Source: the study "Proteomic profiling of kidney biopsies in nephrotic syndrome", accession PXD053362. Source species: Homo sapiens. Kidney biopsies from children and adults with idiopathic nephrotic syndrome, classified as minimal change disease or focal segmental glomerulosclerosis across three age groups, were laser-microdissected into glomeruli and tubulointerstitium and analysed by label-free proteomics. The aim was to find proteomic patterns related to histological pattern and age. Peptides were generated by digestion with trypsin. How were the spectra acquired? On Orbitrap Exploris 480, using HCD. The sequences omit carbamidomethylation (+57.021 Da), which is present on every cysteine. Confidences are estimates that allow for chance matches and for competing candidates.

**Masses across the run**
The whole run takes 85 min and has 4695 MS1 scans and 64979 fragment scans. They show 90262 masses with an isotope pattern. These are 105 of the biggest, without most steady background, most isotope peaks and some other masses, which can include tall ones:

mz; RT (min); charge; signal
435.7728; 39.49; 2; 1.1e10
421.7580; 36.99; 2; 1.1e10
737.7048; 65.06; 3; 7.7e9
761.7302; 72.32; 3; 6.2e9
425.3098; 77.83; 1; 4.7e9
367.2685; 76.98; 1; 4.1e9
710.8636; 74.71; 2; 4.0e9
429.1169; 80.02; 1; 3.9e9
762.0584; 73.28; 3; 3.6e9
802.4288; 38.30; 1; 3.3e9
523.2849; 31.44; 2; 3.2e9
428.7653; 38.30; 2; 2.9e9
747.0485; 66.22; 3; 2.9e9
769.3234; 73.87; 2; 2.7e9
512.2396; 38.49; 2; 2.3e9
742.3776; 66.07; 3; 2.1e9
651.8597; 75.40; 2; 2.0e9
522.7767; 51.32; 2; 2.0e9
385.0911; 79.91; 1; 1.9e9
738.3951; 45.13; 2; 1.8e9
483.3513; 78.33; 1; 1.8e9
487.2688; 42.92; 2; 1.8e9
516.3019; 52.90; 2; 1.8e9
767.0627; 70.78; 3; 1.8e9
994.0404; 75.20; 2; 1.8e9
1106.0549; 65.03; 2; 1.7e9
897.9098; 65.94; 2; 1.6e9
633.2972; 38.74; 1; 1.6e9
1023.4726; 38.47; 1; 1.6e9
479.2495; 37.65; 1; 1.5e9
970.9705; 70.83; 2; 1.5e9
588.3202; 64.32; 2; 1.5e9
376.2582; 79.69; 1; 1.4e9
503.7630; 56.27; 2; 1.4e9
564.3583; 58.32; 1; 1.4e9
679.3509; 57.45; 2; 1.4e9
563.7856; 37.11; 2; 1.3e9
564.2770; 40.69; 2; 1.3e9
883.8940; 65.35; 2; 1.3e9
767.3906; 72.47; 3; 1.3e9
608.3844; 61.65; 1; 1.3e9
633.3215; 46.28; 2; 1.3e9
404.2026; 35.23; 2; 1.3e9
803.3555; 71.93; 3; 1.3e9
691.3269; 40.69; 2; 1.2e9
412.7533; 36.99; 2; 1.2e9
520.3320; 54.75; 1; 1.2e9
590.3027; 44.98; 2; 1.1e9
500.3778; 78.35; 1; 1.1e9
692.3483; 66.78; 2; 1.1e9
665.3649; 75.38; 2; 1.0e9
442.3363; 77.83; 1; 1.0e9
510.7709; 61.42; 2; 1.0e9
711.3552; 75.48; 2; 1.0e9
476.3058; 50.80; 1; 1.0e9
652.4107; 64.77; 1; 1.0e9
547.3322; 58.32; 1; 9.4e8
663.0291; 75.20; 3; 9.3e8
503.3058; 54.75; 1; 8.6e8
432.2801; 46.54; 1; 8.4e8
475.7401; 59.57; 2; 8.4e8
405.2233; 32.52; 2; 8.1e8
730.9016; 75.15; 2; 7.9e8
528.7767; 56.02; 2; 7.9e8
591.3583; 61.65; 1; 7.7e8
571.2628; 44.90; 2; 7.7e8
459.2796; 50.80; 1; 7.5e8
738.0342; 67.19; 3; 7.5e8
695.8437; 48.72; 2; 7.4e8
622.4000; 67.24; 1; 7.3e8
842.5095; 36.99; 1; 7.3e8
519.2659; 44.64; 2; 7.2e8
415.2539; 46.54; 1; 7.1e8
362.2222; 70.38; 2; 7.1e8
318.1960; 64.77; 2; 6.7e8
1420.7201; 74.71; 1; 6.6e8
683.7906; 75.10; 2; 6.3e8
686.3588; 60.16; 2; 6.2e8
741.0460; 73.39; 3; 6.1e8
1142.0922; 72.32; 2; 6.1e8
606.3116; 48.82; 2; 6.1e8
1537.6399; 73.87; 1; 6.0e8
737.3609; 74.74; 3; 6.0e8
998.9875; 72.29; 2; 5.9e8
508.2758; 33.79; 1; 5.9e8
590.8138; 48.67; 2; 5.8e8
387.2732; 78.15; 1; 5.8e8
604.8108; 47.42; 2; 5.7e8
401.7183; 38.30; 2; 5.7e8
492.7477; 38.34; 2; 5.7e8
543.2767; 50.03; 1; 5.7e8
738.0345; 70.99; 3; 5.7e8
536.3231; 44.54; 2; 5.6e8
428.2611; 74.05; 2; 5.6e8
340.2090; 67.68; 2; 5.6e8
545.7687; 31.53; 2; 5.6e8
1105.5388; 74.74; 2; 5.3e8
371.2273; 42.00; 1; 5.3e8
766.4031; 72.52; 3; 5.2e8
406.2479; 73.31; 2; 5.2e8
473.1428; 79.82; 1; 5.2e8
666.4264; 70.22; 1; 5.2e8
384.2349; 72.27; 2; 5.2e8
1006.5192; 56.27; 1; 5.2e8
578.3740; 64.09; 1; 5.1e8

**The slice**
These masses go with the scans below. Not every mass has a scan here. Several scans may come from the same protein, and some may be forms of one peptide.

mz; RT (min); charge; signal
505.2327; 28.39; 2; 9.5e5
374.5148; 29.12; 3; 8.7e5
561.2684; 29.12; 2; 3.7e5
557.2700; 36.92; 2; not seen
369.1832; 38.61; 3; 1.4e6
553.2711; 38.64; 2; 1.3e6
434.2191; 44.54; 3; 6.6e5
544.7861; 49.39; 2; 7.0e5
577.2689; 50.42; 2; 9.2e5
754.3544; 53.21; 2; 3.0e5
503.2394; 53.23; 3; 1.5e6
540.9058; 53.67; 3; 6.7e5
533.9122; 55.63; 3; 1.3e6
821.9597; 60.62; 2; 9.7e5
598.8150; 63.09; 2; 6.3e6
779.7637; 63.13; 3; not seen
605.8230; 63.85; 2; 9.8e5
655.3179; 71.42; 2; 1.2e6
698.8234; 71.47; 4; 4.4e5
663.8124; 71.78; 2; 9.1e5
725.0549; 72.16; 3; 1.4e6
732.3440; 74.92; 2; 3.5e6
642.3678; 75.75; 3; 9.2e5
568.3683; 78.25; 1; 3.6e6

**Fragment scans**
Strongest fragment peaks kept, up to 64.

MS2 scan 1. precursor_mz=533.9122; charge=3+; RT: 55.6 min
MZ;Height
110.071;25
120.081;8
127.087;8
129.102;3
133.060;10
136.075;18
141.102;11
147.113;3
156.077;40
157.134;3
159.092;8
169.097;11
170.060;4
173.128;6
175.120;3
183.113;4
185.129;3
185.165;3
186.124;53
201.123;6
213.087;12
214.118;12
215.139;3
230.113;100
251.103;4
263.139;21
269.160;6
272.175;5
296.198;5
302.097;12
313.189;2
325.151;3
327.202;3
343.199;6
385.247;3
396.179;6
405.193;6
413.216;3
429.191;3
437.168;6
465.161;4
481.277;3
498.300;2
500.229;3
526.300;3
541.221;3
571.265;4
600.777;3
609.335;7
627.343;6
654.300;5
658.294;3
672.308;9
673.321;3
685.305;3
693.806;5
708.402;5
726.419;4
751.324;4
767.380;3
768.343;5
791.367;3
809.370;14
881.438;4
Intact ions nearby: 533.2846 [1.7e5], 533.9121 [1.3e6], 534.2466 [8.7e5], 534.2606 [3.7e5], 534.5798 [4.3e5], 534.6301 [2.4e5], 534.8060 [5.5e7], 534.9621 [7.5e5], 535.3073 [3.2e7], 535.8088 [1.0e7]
Plausible peptides:
#1 NVADDYIHTAACLH, 0.99
Source protein: Sorting nexin-5 (SNX5, Q9Y5X3)
Marked peaks: 156.077 = y1; 269.160 = y2; 429.191 = y3; 500.229 = y4; 571.265 = y5; 672.308 = y6; 809.370 = y7; 405.193 = y7++; 600.777 = y10++; 658.294 = y11++; 693.806 = y12++; 214.118 = b2; 791.367 = b7; 654.300 = y6-H2O; 396.179 = y7-H2O++; 186.124 = a2; 302.097 = ADD internal; 465.161 = ADDY internal; 110.071 = immonium H; 136.075 = immonium Y

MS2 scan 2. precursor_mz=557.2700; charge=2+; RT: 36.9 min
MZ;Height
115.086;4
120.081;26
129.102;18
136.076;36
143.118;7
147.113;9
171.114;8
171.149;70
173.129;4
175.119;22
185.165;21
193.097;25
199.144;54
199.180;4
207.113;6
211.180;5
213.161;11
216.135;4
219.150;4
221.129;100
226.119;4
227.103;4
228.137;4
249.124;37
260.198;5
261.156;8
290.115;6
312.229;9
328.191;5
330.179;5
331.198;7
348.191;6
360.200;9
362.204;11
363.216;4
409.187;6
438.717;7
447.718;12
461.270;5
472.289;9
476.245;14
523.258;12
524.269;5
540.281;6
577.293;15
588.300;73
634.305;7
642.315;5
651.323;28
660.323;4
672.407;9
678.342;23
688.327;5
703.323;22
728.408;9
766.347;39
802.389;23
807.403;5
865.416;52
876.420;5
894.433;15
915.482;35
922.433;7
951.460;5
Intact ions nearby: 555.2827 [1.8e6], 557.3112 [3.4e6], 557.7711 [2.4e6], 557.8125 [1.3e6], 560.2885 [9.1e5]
Plausible peptides:
#1 TFVDQYGQR, 0.99
Source protein: Calbindin (CALB1, P05937)
Marked peaks: 175.119 = y1; 360.200 = y3; 523.258 = y4; 651.323 = y5; 766.347 = y6; 865.416 = y7; 249.124 = b2; 348.191 = b3; 330.179 = b3-H2O; 221.129 = a2; 120.081 = immonium F; 136.076 = immonium Y

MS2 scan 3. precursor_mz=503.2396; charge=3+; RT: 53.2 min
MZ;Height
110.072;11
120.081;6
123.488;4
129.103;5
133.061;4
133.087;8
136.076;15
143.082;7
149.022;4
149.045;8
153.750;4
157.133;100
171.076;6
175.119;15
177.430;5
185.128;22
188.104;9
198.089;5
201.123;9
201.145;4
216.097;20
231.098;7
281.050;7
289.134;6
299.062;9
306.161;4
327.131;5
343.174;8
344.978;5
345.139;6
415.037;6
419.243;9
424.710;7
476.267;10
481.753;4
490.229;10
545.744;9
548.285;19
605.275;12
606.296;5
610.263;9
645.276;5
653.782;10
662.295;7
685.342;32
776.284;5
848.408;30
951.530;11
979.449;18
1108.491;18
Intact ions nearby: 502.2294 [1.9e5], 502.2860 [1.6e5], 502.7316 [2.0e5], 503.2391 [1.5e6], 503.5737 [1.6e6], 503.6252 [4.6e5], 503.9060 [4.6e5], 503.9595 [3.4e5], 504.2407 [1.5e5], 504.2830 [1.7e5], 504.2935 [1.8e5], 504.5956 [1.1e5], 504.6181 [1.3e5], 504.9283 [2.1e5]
Plausible peptides:
#1 AINTEMYHEIMR, 0.99
Source protein: Enoyl-CoA delta isomerase 2 (ECI2, O75521)
Marked peaks: 175.119 = y1; 306.161 = y2; 419.243 = y3; 548.285 = y4; 685.342 = y5; 343.174 = y5++; 848.408 = y6; 424.710 = y6++; 979.449 = y7; 490.229 = y7++; 1108.491 = y8; 605.275 = y9++; 662.295 = y10++; 185.128 = b2; 289.134 = y2-NH3; 545.744 = y8-H2O++; 653.782 = y10-NH3++; 157.133 = a2; 188.104 = NT-CO internal; 198.089 = NT-H2O internal; 216.097 = NT internal; 231.098 = TE internal; 327.131 = NTE-H2O internal; 345.139 = NTE internal; 110.072 = immonium H; 136.076 = immonium Y

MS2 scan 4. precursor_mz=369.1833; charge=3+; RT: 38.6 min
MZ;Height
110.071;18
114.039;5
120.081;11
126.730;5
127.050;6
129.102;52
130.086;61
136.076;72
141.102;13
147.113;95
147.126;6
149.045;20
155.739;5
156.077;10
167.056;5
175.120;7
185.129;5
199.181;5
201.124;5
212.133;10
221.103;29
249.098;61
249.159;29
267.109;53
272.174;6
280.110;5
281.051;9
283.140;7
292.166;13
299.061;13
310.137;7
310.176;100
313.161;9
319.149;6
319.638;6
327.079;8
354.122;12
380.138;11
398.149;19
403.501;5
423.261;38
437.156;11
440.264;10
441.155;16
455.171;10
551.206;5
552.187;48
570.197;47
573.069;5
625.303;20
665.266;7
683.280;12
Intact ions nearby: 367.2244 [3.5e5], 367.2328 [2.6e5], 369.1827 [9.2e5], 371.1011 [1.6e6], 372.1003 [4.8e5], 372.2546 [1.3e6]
Plausible peptides:
#1 EHMGDILYK, 0.99
Source protein: V-type proton ATPase catalytic subunit A (ATP6V1A, P38606)
Marked peaks: 147.113 = y1; 310.176 = y2; 423.261 = y3; 212.133 = y3++; 267.109 = b2; 398.149 = b3; 455.171 = b4; 570.197 = b5; 683.280 = b6; 129.102 = y1-H2O; 130.086 = y1-NH3; 292.166 = y2-H2O; 249.098 = b2-H2O; 380.138 = b3-H2O; 437.156 = b4-H2O; 552.187 = b5-H2O; 665.266 = b6-H2O; 441.155 = HMGD internal; 110.071 = immonium H; 136.076 = immonium Y

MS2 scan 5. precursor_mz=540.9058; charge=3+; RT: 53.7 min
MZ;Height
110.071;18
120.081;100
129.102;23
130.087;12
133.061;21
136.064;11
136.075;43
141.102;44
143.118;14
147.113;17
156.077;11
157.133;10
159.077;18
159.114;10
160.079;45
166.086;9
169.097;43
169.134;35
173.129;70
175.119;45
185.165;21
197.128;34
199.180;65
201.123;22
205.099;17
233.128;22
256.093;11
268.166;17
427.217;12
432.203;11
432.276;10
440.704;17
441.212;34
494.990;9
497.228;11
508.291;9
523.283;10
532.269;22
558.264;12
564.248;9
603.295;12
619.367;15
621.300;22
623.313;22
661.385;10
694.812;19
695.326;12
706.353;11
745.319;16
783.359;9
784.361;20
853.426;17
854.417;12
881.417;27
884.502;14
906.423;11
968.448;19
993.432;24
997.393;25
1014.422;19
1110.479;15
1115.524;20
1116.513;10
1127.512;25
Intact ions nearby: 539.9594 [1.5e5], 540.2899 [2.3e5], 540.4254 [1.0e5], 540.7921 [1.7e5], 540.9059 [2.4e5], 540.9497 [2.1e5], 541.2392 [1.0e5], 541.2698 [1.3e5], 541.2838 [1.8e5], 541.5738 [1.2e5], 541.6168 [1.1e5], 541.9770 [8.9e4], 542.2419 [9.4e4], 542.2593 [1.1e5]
Plausible peptides:
#1 MTGSEFDFEEMK[+14.0157]R, 0.25
#2 MTGSEFDFEE[+14.0157]MKR, 0.25
#3 MTGSEFDFE[+14.0157]EMKR, 0.25
#4 other, 0.25
Same sequence; the site is what is uncertain.
Source protein: Rab GDP dissociation inhibitor beta (GDI2, P50395), if the peptide is right
Marked peaks, assuming the first: 175.119 = y1; 706.353 = y5; 853.426 = y6; 427.217 = y6++; 968.448 = y7; 1115.524 = y8; 558.264 = y8++; 694.812 = y11++; 497.228 = y12+++; 205.099 = a2; 120.081 = immonium F

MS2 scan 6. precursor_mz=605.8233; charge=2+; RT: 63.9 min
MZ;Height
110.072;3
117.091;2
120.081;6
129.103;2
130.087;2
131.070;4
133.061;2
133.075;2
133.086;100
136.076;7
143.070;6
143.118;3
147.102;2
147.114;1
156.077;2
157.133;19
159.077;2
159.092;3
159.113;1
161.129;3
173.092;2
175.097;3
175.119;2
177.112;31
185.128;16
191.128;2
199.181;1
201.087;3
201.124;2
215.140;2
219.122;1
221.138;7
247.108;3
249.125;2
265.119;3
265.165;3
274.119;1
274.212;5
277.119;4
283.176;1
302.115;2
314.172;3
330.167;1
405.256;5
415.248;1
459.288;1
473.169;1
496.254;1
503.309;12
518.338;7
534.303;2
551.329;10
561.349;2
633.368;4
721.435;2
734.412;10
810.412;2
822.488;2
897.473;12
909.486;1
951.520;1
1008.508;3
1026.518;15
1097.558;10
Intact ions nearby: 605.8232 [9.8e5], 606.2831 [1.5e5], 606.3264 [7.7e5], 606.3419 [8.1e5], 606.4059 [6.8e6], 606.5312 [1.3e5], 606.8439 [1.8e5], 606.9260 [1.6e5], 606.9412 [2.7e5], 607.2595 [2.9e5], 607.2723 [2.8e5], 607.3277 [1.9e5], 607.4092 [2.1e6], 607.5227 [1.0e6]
Plausible peptides: no reliable match

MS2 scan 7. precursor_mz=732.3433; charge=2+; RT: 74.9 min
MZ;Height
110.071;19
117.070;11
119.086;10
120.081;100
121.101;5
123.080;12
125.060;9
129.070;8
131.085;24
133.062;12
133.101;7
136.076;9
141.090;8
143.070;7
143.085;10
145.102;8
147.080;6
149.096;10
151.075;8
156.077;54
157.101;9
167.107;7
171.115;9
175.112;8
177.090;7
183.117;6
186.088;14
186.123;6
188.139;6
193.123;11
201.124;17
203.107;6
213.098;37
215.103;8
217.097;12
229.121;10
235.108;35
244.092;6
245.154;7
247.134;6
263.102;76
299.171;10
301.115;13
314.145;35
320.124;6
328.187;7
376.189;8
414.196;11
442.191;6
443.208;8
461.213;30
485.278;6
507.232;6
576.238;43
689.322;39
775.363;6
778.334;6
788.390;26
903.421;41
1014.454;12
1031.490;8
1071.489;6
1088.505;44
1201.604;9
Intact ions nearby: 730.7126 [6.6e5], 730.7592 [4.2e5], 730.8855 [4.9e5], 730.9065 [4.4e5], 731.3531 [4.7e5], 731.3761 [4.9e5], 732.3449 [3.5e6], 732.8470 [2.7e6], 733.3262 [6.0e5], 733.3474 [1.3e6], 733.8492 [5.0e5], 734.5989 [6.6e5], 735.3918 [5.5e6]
Plausible peptides:
#1 FDLGQDVIDFTGH, 0.99
Source protein: Rab GDP dissociation inhibitor beta (GDI2, P50395) (or a close relative)
Marked peaks: 156.077 = y1; 213.098 = y2; 314.145 = y3; 461.213 = y4; 576.238 = y5; 689.322 = y6; 788.390 = y7; 903.421 = y8; 1031.490 = y9; 1088.505 = y10; 1201.604 = y11; 263.102 = b2; 376.189 = b3; 775.363 = b7; 443.208 = y4-H2O; 1014.454 = y9-NH3; 507.232 = y9-H2O++; 1071.489 = y10-NH3; 235.108 = a2; 186.088 = GQ internal; 215.103 = DV internal; 244.092 = QD internal; 299.171 = LGQ internal; 301.115 = GQD internal; 328.187 = DVI internal; 414.196 = DLGQ internal; 110.071 = immonium H; 120.081 = immonium F

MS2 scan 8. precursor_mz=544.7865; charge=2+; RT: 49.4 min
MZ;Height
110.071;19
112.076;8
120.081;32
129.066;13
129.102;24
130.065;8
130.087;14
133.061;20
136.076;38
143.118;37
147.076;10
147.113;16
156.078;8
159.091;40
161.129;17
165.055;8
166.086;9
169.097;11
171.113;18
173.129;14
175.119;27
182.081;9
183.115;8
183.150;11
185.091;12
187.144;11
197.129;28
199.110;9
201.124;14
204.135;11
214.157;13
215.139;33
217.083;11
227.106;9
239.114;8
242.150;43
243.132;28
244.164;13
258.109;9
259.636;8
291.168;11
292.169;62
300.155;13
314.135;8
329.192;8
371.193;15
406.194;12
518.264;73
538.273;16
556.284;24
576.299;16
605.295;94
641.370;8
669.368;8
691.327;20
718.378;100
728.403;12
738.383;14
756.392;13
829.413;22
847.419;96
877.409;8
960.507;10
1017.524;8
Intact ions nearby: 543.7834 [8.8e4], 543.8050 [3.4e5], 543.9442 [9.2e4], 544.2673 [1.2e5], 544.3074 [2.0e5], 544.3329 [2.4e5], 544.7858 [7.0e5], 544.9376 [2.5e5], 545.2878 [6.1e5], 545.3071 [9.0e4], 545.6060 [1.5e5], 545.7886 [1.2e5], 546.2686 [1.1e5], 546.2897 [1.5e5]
Plausible peptides:
#1 AGLELSPE[+14.0157]MK, 0.50
#2 AGLELSPEMK[+14.0157], 0.20
#3 other, 0.30
Same sequence; the site is what is uncertain.
Source protein: Calbindin (CALB1, P05937), if the peptide is right
Marked peaks, assuming the first: 147.113 = y1; 518.264 = y4; 605.295 = y5; 718.378 = y6; 847.419 = y7; 960.507 = y8; 1017.524 = y9; 129.066 = b2; 242.150 = b3; 371.193 = b4; 129.102 = y1-H2O; 130.087 = y1-NH3; 829.413 = y7-H2O; 214.157 = a3; 300.155 = GLE internal

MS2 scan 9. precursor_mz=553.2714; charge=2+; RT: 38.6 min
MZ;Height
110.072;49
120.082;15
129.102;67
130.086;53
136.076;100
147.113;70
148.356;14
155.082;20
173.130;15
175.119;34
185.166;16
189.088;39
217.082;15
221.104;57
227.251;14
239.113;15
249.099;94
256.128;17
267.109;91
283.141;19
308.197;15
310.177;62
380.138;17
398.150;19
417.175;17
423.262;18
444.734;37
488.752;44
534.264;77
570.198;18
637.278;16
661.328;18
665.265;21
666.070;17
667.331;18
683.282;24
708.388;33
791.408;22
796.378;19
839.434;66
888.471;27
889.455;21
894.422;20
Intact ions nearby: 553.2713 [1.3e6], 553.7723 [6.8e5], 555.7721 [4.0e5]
The same neutral mass as scan 4, in a different charge state and at about the same time. Recurring here: scan 4's b2, b3, b5, b6, y1, y2 and y3.
Plausible peptides:
#1 EHMGDILYK, 0.99
Source protein: V-type proton ATPase catalytic subunit A (ATP6V1A, P38606)
Marked peaks: 147.113 = y1; 310.177 = y2; 423.262 = y3; 708.388 = y6; 839.434 = y7; 488.752 = y8++; 267.109 = b2; 398.150 = b3; 570.198 = b5; 683.282 = b6; 129.102 = y1-H2O; 130.086 = y1-NH3; 249.099 = b2-H2O; 380.138 = b3-H2O; 665.265 = b6-H2O; 239.113 = a2; 110.072 = immonium H; 136.076 = immonium Y

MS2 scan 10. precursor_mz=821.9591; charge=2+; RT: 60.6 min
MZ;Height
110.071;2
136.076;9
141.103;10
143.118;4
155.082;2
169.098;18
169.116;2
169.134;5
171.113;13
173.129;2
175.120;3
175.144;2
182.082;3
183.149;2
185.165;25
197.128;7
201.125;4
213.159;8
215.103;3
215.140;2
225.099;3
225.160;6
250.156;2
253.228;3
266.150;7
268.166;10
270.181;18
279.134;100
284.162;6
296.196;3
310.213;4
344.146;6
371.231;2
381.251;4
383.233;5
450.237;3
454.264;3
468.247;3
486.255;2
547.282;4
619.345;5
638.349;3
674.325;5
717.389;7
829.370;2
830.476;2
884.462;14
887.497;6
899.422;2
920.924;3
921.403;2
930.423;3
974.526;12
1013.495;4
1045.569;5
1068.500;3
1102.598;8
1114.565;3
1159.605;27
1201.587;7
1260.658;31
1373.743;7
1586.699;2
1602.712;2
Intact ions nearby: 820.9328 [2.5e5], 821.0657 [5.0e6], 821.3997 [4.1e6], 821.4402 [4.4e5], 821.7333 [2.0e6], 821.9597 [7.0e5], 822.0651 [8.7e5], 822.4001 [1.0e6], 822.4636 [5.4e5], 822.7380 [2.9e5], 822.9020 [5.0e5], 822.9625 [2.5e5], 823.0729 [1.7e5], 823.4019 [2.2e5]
Plausible peptides:
#1 VAVITGGASGLGLATAER, 0.99
Source protein: 3-hydroxyacyl-CoA dehydrogenase type-2 (HSD17B10, Q99714)
Marked peaks: 175.120 = y1; 547.282 = y5; 717.389 = y7; 830.476 = y8; 887.497 = y9; 974.526 = y10; 1045.569 = y11; 1102.598 = y12; 1159.605 = y13; 1260.658 = y14; 1373.743 = y15; 171.113 = b2; 270.181 = b3; 143.118 = a2; 371.231 = VITG internal

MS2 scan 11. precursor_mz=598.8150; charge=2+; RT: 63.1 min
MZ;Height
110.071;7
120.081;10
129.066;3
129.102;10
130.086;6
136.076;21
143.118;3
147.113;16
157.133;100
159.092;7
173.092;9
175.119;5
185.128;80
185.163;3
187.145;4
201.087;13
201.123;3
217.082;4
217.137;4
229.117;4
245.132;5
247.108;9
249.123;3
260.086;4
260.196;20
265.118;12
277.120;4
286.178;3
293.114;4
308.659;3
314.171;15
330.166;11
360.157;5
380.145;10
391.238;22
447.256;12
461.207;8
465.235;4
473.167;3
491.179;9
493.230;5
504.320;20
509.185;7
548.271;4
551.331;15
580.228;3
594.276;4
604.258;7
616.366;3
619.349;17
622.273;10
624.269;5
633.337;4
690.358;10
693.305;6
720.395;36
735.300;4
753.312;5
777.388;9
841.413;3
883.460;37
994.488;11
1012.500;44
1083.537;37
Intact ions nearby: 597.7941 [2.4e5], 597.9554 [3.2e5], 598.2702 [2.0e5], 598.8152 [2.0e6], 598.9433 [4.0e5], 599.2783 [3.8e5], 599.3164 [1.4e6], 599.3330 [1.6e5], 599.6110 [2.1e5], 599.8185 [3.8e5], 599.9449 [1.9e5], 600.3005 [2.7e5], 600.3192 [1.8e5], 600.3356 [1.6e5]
Plausible peptides:
#1 LAEYTDLMLK, 0.99
Source protein: Calbindin (CALB1, P05937)
Marked peaks: 147.113 = y1; 260.196 = y2; 391.238 = y3; 504.320 = y4; 619.349 = y5; 720.395 = y6; 883.460 = y7; 1012.500 = y8; 1083.537 = y9; 185.128 = b2; 314.171 = b3; 693.305 = b6; 129.102 = y1-H2O; 130.086 = y1-NH3; 994.488 = y8-H2O; 157.133 = a2; 286.178 = a3; 173.092 = AE-CO internal; 201.087 = AE internal; 201.123 = DL-CO internal; 217.082 = TD internal; 217.137 = LM-CO internal; 229.117 = DL internal; 245.132 = LM internal; 247.108 = YT-H2O internal; 265.118 = YT internal; 293.114 = EY internal; 330.166 = TDL internal; 360.157 = DLM internal; 380.145 = YTD internal; 461.207 = TDLM internal; 493.230 = YTDL internal; 509.185 = EYTD internal; 136.076 = immonium Y

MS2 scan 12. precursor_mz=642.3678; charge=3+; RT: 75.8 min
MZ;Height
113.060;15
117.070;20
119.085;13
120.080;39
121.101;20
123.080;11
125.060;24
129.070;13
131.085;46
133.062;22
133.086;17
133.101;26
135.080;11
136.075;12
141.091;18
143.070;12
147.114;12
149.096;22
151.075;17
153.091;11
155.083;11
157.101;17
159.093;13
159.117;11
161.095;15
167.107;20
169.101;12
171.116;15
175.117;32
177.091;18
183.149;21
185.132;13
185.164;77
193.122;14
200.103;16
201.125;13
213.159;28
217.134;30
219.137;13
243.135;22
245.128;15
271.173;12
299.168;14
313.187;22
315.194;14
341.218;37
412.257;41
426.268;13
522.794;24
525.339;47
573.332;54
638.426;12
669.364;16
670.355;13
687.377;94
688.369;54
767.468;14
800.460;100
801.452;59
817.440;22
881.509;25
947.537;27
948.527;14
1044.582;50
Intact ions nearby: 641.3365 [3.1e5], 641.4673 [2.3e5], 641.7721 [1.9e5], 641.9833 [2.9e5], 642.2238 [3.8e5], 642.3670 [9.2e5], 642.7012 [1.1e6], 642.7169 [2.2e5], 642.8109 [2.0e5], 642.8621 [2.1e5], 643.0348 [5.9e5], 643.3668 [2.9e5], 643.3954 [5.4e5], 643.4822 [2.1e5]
Plausible peptides:
#1 LVQAIIENPFLNGEVIR, 0.99
Source protein: 3-hydroxyacyl-CoA dehydrogenase type-2 (HSD17B10, Q99714)
Marked peaks: 175.117 = y1; 573.332 = y5; 687.377 = y6; 800.460 = y7; 947.537 = y8; 1044.582 = y9; 522.794 = y9++; 213.159 = b2; 341.218 = b3; 412.257 = b4; 525.339 = b5; 638.426 = b6; 767.468 = b7; 881.509 = b8; 271.173 = y2-NH3; 669.364 = y6-H2O; 670.355 = y6-NH3; 185.164 = a2; 200.103 = QA internal; 217.134 = PF-CO internal; 243.135 = IE internal; 245.128 = PF internal; 299.168 = VQA internal; 313.187 = QAI internal; 426.268 = QAII internal; 120.080 = immonium F

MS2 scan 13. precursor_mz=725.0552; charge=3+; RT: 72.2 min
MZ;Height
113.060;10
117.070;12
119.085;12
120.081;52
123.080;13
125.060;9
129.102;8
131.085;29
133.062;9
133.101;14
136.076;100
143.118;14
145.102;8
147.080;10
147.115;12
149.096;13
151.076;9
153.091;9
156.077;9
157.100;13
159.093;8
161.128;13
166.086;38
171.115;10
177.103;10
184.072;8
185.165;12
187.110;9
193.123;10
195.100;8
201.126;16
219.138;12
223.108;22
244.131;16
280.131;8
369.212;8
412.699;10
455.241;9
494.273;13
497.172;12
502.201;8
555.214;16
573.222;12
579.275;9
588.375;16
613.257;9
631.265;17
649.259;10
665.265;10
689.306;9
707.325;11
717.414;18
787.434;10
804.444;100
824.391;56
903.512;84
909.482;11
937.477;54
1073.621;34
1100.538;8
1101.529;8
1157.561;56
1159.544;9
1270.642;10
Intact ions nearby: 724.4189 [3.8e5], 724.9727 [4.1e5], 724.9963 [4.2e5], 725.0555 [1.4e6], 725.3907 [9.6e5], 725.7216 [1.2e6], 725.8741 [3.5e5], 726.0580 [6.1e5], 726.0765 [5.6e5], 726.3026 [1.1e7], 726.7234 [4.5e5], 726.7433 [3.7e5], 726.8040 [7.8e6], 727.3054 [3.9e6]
Plausible peptides:
#1 VGSHITGGDIYGIVSENSLIK[+14.0157], 0.85
#2 other, 0.15
Source protein: V-type proton ATPase catalytic subunit A (ATP6V1A, P38606)
Marked peaks: 161.128 = y1; 588.375 = y5; 717.414 = y6; 804.444 = y7; 903.512 = y8; 1073.621 = y10; 244.131 = b3; 494.273 = b5; 824.391 = b9; 412.699 = b9++; 937.477 = b10; 1100.538 = b11; 1157.561 = b12; 1270.642 = b13; 143.118 = y1-H2O; 129.102 = a2; 909.482 = a10; 171.115 = GI internal; 187.110 = VS internal; 136.076 = immonium Y

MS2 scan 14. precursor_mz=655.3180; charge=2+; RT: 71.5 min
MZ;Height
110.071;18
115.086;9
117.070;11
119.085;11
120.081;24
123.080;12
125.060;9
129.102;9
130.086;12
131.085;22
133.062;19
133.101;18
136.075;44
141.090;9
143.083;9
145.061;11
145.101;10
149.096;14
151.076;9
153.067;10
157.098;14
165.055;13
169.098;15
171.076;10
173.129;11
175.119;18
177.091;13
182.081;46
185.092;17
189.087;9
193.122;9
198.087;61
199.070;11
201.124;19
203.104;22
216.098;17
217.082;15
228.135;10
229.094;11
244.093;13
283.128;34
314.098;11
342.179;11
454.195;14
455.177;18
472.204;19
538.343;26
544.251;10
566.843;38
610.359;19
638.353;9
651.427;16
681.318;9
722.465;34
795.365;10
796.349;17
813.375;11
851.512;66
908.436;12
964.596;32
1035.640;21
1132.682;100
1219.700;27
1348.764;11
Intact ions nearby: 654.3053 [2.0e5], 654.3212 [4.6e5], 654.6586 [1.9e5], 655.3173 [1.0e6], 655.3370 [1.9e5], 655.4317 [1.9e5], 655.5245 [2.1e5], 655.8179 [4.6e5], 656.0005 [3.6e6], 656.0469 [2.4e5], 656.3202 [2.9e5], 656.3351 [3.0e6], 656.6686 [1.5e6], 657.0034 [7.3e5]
Plausible peptides:
#1 QDLDINNITTY, 0.99
Source protein: Calbindin (CALB1, P05937)
Marked peaks: 182.081 = y1; 283.128 = y2; 244.093 = b2; 472.204 = b4; 813.375 = b7; 454.195 = b4-H2O; 455.177 = b4-NH3; 681.318 = b6-H2O; 795.365 = b7-H2O; 796.349 = b7-NH3; 908.436 = b8-H2O; 216.098 = a2; 342.179 = INN internal; 136.075 = immonium Y

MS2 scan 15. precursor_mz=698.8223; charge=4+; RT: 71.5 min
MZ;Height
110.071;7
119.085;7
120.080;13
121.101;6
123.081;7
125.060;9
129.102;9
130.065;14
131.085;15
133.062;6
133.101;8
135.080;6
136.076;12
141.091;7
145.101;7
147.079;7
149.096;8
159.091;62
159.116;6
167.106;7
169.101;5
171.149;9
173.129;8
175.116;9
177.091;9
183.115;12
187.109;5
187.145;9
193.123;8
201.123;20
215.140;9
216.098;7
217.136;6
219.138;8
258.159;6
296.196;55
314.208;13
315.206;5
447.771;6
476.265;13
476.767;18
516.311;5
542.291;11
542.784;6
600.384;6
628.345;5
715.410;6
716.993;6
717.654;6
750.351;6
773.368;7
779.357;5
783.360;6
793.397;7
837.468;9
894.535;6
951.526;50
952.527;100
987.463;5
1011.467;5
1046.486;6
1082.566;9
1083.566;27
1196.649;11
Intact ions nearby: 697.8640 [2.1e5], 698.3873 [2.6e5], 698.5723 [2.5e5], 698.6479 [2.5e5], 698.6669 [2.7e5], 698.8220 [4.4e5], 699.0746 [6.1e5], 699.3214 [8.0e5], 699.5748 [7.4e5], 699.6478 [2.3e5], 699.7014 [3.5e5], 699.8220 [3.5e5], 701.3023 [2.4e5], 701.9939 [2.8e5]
Plausible peptides: unknown

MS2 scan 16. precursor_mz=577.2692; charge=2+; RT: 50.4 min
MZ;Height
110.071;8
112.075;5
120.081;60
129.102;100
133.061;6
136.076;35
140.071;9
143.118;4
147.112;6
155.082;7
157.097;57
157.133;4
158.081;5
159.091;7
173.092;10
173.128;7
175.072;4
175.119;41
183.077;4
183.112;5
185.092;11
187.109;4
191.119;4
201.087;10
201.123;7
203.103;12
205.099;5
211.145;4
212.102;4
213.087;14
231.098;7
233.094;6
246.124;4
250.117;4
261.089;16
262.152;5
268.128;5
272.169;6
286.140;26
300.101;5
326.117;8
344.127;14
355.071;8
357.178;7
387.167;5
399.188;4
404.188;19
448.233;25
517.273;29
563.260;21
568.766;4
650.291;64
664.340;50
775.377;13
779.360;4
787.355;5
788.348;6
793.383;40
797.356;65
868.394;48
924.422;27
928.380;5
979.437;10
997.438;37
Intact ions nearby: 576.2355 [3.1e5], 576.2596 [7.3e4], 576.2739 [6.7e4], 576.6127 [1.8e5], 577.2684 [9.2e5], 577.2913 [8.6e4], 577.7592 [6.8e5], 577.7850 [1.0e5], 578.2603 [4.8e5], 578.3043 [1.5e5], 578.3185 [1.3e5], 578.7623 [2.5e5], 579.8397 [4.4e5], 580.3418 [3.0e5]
Plausible peptides:
#1 GVEAFSDCLR, 0.99
Source protein: D-beta-hydroxybutyrate dehydrogenase, mitochondrial (BDH1, Q02338)
Marked peaks: 175.119 = y1; 448.233 = y3; 563.260 = y4; 650.291 = y5; 797.356 = y6; 399.188 = y6++; 868.394 = y7; 997.438 = y8; 157.097 = b2; 286.140 = b3; 357.178 = b4; 779.360 = y6-H2O; 268.128 = b3-H2O; 129.102 = a2; 173.092 = EA-CO internal; 183.077 = EA-H2O internal; 201.087 = EA internal; 120.081 = immonium F

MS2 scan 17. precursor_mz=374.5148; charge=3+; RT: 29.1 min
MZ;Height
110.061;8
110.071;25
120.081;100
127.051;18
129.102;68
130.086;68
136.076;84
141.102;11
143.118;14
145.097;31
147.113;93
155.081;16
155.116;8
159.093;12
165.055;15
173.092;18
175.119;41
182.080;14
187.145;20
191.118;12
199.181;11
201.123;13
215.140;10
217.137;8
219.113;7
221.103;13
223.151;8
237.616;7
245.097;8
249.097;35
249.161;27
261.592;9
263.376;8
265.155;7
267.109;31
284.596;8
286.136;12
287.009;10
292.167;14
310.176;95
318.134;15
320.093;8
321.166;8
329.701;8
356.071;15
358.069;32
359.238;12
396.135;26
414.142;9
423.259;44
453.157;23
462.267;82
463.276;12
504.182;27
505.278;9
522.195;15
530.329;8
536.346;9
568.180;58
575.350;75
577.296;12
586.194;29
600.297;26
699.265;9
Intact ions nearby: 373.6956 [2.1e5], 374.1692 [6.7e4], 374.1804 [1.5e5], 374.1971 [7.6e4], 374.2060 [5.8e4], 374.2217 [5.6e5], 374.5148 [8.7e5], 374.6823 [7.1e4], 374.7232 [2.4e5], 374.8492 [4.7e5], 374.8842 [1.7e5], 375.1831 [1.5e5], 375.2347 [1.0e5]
Against scan 9, the neutral mass is about 15.99 Da heavier. Shared peaks include that scan's b2, y1, y2 and y3. Moved by the same mass: scan 9's b3 to 414.142, b5 to 586.194.
Plausible peptides:
#1 EHM[+15.9949]GDILYK, 0.99
Source protein: V-type proton ATPase catalytic subunit A (ATP6V1A, P38606)
Marked peaks: 147.113 = y1; 310.176 = y2; 423.259 = y3; 536.346 = y4; 267.109 = b2; 414.142 = b3; 586.194 = b5; 129.102 = y1-H2O; 130.086 = y1-NH3; 292.167 = y2-H2O; 249.097 = b2-H2O; 396.135 = b3-H2O; 453.157 = b4-H2O; 522.195 = b5-CH4SO; 568.180 = b5-H2O; 284.596 = b5-H2O++; 320.093 = M[+15.9949]GD internal; 110.071 = immonium H; 136.076 = immonium Y

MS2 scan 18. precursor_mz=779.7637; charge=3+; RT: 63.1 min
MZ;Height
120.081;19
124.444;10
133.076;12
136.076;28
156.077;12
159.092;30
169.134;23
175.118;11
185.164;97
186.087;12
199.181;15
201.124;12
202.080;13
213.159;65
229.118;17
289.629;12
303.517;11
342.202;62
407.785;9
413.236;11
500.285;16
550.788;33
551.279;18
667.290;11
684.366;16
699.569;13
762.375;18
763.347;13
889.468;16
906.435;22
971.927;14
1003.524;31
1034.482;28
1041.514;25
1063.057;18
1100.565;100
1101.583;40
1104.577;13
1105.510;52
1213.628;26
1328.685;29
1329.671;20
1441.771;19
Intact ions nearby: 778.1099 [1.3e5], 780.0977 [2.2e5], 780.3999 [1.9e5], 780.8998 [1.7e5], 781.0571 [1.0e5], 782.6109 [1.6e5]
Plausible peptides:
#1 LVGQGASAVLLDLPNSGGEAQAK[+14.0157]K, 0.20
#2 LVGQGASAVLLDLPNSGGE[+14.0157]AQAKK, 0.15
#3 other, 0.65
Same sequence; the site is what is uncertain.
Source protein: 3-hydroxyacyl-CoA dehydrogenase type-2 (HSD17B10, Q99714), if the peptide is right
Marked peaks, assuming the first: 889.468 = y9; 1003.524 = y10; 1100.565 = y11; 550.788 = y11++; 1328.685 = y13; 1441.771 = y14; 1063.057 = y22++; 213.159 = b2; 684.366 = b8; 185.164 = a2; 202.080 = SGG internal; 342.202 = LLD internal

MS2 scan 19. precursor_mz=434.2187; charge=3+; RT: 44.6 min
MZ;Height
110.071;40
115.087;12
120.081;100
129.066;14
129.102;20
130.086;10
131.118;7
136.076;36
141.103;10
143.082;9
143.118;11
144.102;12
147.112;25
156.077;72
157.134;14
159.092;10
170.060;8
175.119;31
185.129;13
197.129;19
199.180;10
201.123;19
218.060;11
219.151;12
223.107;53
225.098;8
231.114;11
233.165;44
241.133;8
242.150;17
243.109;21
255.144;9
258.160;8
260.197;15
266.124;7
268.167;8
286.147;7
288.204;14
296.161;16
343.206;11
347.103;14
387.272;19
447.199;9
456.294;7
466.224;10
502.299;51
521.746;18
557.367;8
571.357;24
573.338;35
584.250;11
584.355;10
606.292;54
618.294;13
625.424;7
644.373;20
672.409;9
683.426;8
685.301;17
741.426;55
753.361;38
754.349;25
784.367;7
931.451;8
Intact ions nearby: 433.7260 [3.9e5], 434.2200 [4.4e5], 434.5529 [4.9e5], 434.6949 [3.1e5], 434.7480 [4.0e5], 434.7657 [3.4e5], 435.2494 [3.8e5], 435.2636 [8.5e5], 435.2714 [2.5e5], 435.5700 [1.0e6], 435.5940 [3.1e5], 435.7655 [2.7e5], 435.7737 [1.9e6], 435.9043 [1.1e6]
Plausible peptides:
#1 GAIQFVTHYQH, 0.99
Source protein: Protein transport protein Sec23B (SEC23B, Q15437)
Marked peaks: 156.077 = y1; 447.199 = y3; 584.250 = y4; 685.301 = y5; 784.367 = y6; 931.451 = y7; 466.224 = y7++; 129.066 = b2; 242.150 = b3; 266.124 = y2-H2O; 521.746 = y8-NH3++; 110.071 = immonium H; 120.081 = immonium F; 136.076 = immonium Y

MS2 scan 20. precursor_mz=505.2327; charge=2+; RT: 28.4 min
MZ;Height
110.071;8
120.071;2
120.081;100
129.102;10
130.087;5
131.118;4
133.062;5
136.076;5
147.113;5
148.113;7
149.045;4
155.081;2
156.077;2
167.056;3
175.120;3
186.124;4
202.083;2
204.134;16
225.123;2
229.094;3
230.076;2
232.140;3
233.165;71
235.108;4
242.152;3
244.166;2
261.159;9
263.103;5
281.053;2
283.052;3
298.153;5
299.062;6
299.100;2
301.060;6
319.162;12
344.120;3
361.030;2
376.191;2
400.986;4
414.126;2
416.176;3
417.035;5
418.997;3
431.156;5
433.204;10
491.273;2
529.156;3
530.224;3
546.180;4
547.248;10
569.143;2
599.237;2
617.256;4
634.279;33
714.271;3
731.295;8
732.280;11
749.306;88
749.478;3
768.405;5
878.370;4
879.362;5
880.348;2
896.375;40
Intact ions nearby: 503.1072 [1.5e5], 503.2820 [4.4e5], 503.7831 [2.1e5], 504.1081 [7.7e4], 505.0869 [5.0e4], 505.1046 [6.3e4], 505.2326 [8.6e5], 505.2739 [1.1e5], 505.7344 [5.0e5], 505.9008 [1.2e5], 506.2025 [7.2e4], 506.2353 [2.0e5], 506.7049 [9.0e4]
Plausible peptides:
#1 LFDSNNDGK, 0.99
Source protein: Calbindin (CALB1, P05937)
Marked peaks: 147.113 = y1; 204.134 = y2; 319.162 = y3; 433.204 = y4; 547.248 = y5; 634.279 = y6; 749.306 = y7; 896.375 = y8; 261.159 = b2; 129.102 = y1-H2O; 130.087 = y1-NH3; 186.124 = y2-H2O; 416.176 = y4-NH3; 530.224 = y5-NH3; 617.256 = y6-NH3; 731.295 = y7-H2O; 732.280 = y7-NH3; 878.370 = y8-H2O; 233.165 = a2; 202.083 = SN internal; 229.094 = NN internal; 230.076 = ND internal; 235.108 = FD-CO internal; 263.103 = FD internal; 344.120 = NND internal; 120.081 = immonium F

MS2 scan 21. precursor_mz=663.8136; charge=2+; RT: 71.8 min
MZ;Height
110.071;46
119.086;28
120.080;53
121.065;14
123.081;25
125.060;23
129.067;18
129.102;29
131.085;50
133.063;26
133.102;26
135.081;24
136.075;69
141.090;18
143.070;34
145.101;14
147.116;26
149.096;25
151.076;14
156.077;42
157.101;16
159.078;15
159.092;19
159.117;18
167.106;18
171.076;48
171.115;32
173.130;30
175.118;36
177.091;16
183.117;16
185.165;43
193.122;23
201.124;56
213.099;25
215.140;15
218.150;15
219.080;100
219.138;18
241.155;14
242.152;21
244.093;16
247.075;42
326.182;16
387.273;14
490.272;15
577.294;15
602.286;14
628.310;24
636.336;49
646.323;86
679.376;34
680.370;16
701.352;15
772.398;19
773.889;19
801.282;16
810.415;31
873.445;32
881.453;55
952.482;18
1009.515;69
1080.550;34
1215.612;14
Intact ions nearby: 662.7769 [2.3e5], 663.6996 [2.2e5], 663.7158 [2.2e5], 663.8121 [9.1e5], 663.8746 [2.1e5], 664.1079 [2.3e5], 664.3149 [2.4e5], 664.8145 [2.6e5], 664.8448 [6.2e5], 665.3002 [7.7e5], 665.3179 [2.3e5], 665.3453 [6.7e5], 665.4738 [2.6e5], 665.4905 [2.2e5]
Plausible peptides:
#1 DMAGAAMYELVR, 0.99
Source protein: V-type proton ATPase catalytic subunit A (ATP6V1A, P38606)
Marked peaks: 175.118 = y1; 387.273 = y3; 679.376 = y5; 810.415 = y6; 881.453 = y7; 952.482 = y8; 1009.515 = y9; 1080.550 = y10; 247.075 = b2; 219.080 = a2; 136.075 = immonium Y

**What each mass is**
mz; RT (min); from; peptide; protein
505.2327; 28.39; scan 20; LFDSNNDGK; CALB1
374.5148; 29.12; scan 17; EHM[+15.9949]GDILYK; ATP6V1A
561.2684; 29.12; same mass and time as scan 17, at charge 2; EHM[+15.9949]GDILYK; ATP6V1A
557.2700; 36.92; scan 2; TFVDQYGQR; CALB1
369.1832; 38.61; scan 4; EHMGDILYK; ATP6V1A
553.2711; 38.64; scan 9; EHMGDILYK; ATP6V1A
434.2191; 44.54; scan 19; GAIQFVTHYQH; SEC23B
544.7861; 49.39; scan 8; AGLELSPE[+14.0157]MK (uncertain); CALB1, if the peptide is right
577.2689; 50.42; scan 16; GVEAFSDCLR; BDH1
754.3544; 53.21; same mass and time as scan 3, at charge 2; AINTEMYHEIMR; ECI2
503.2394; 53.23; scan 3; AINTEMYHEIMR; ECI2
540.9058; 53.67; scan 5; MTGSEFDFEEMK[+14.0157]R (only a guess); GDI2, if the peptide is right
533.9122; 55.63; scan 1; NVADDYIHTAACLH; SNX5
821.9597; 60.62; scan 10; VAVITGGASGLGLATAER; HSD17B10
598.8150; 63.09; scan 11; LAEYTDLMLK; CALB1
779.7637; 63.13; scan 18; LVGQGASAVLLDLPNSGGEAQAK[+14.0157]K (only a guess); HSD17B10, if the peptide is right
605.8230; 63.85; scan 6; unknown; -
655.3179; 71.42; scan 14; QDLDINNITTY; CALB1
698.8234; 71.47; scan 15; unknown; -
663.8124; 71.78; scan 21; DMAGAAMYELVR; ATP6V1A
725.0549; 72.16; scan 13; VGSHITGGDIYGIVSENSLIK[+14.0157]; ATP6V1A
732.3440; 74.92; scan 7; FDLGQDVIDFTGH; GDI2 (or a close relative)
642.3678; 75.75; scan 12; LVQAIIENPFLNGEVIR; HSD17B10
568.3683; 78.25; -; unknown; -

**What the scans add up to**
- Scans 2, 11, 14 and 20: 4 peptides of Calbindin (CALB1, P05937). These scans cover residues 60-68, 143-161 and 224-234 of its 261 residues. Scan 8 may belong here too.
- Scans 4, 9, 13, 17 and 21: 3 peptides of V-type proton ATPase catalytic subunit A (ATP6V1A, P38606). These scans cover residues 33-44, 143-163 and 572-580 of its 617 residues.
- Scans 10 and 12: 2 peptides of 3-hydroxyacyl-CoA dehydrogenase type-2 (HSD17B10, Q99714). These scans cover residues 12-29 and 236-252 of its 261 residues. Scan 18 may belong here too.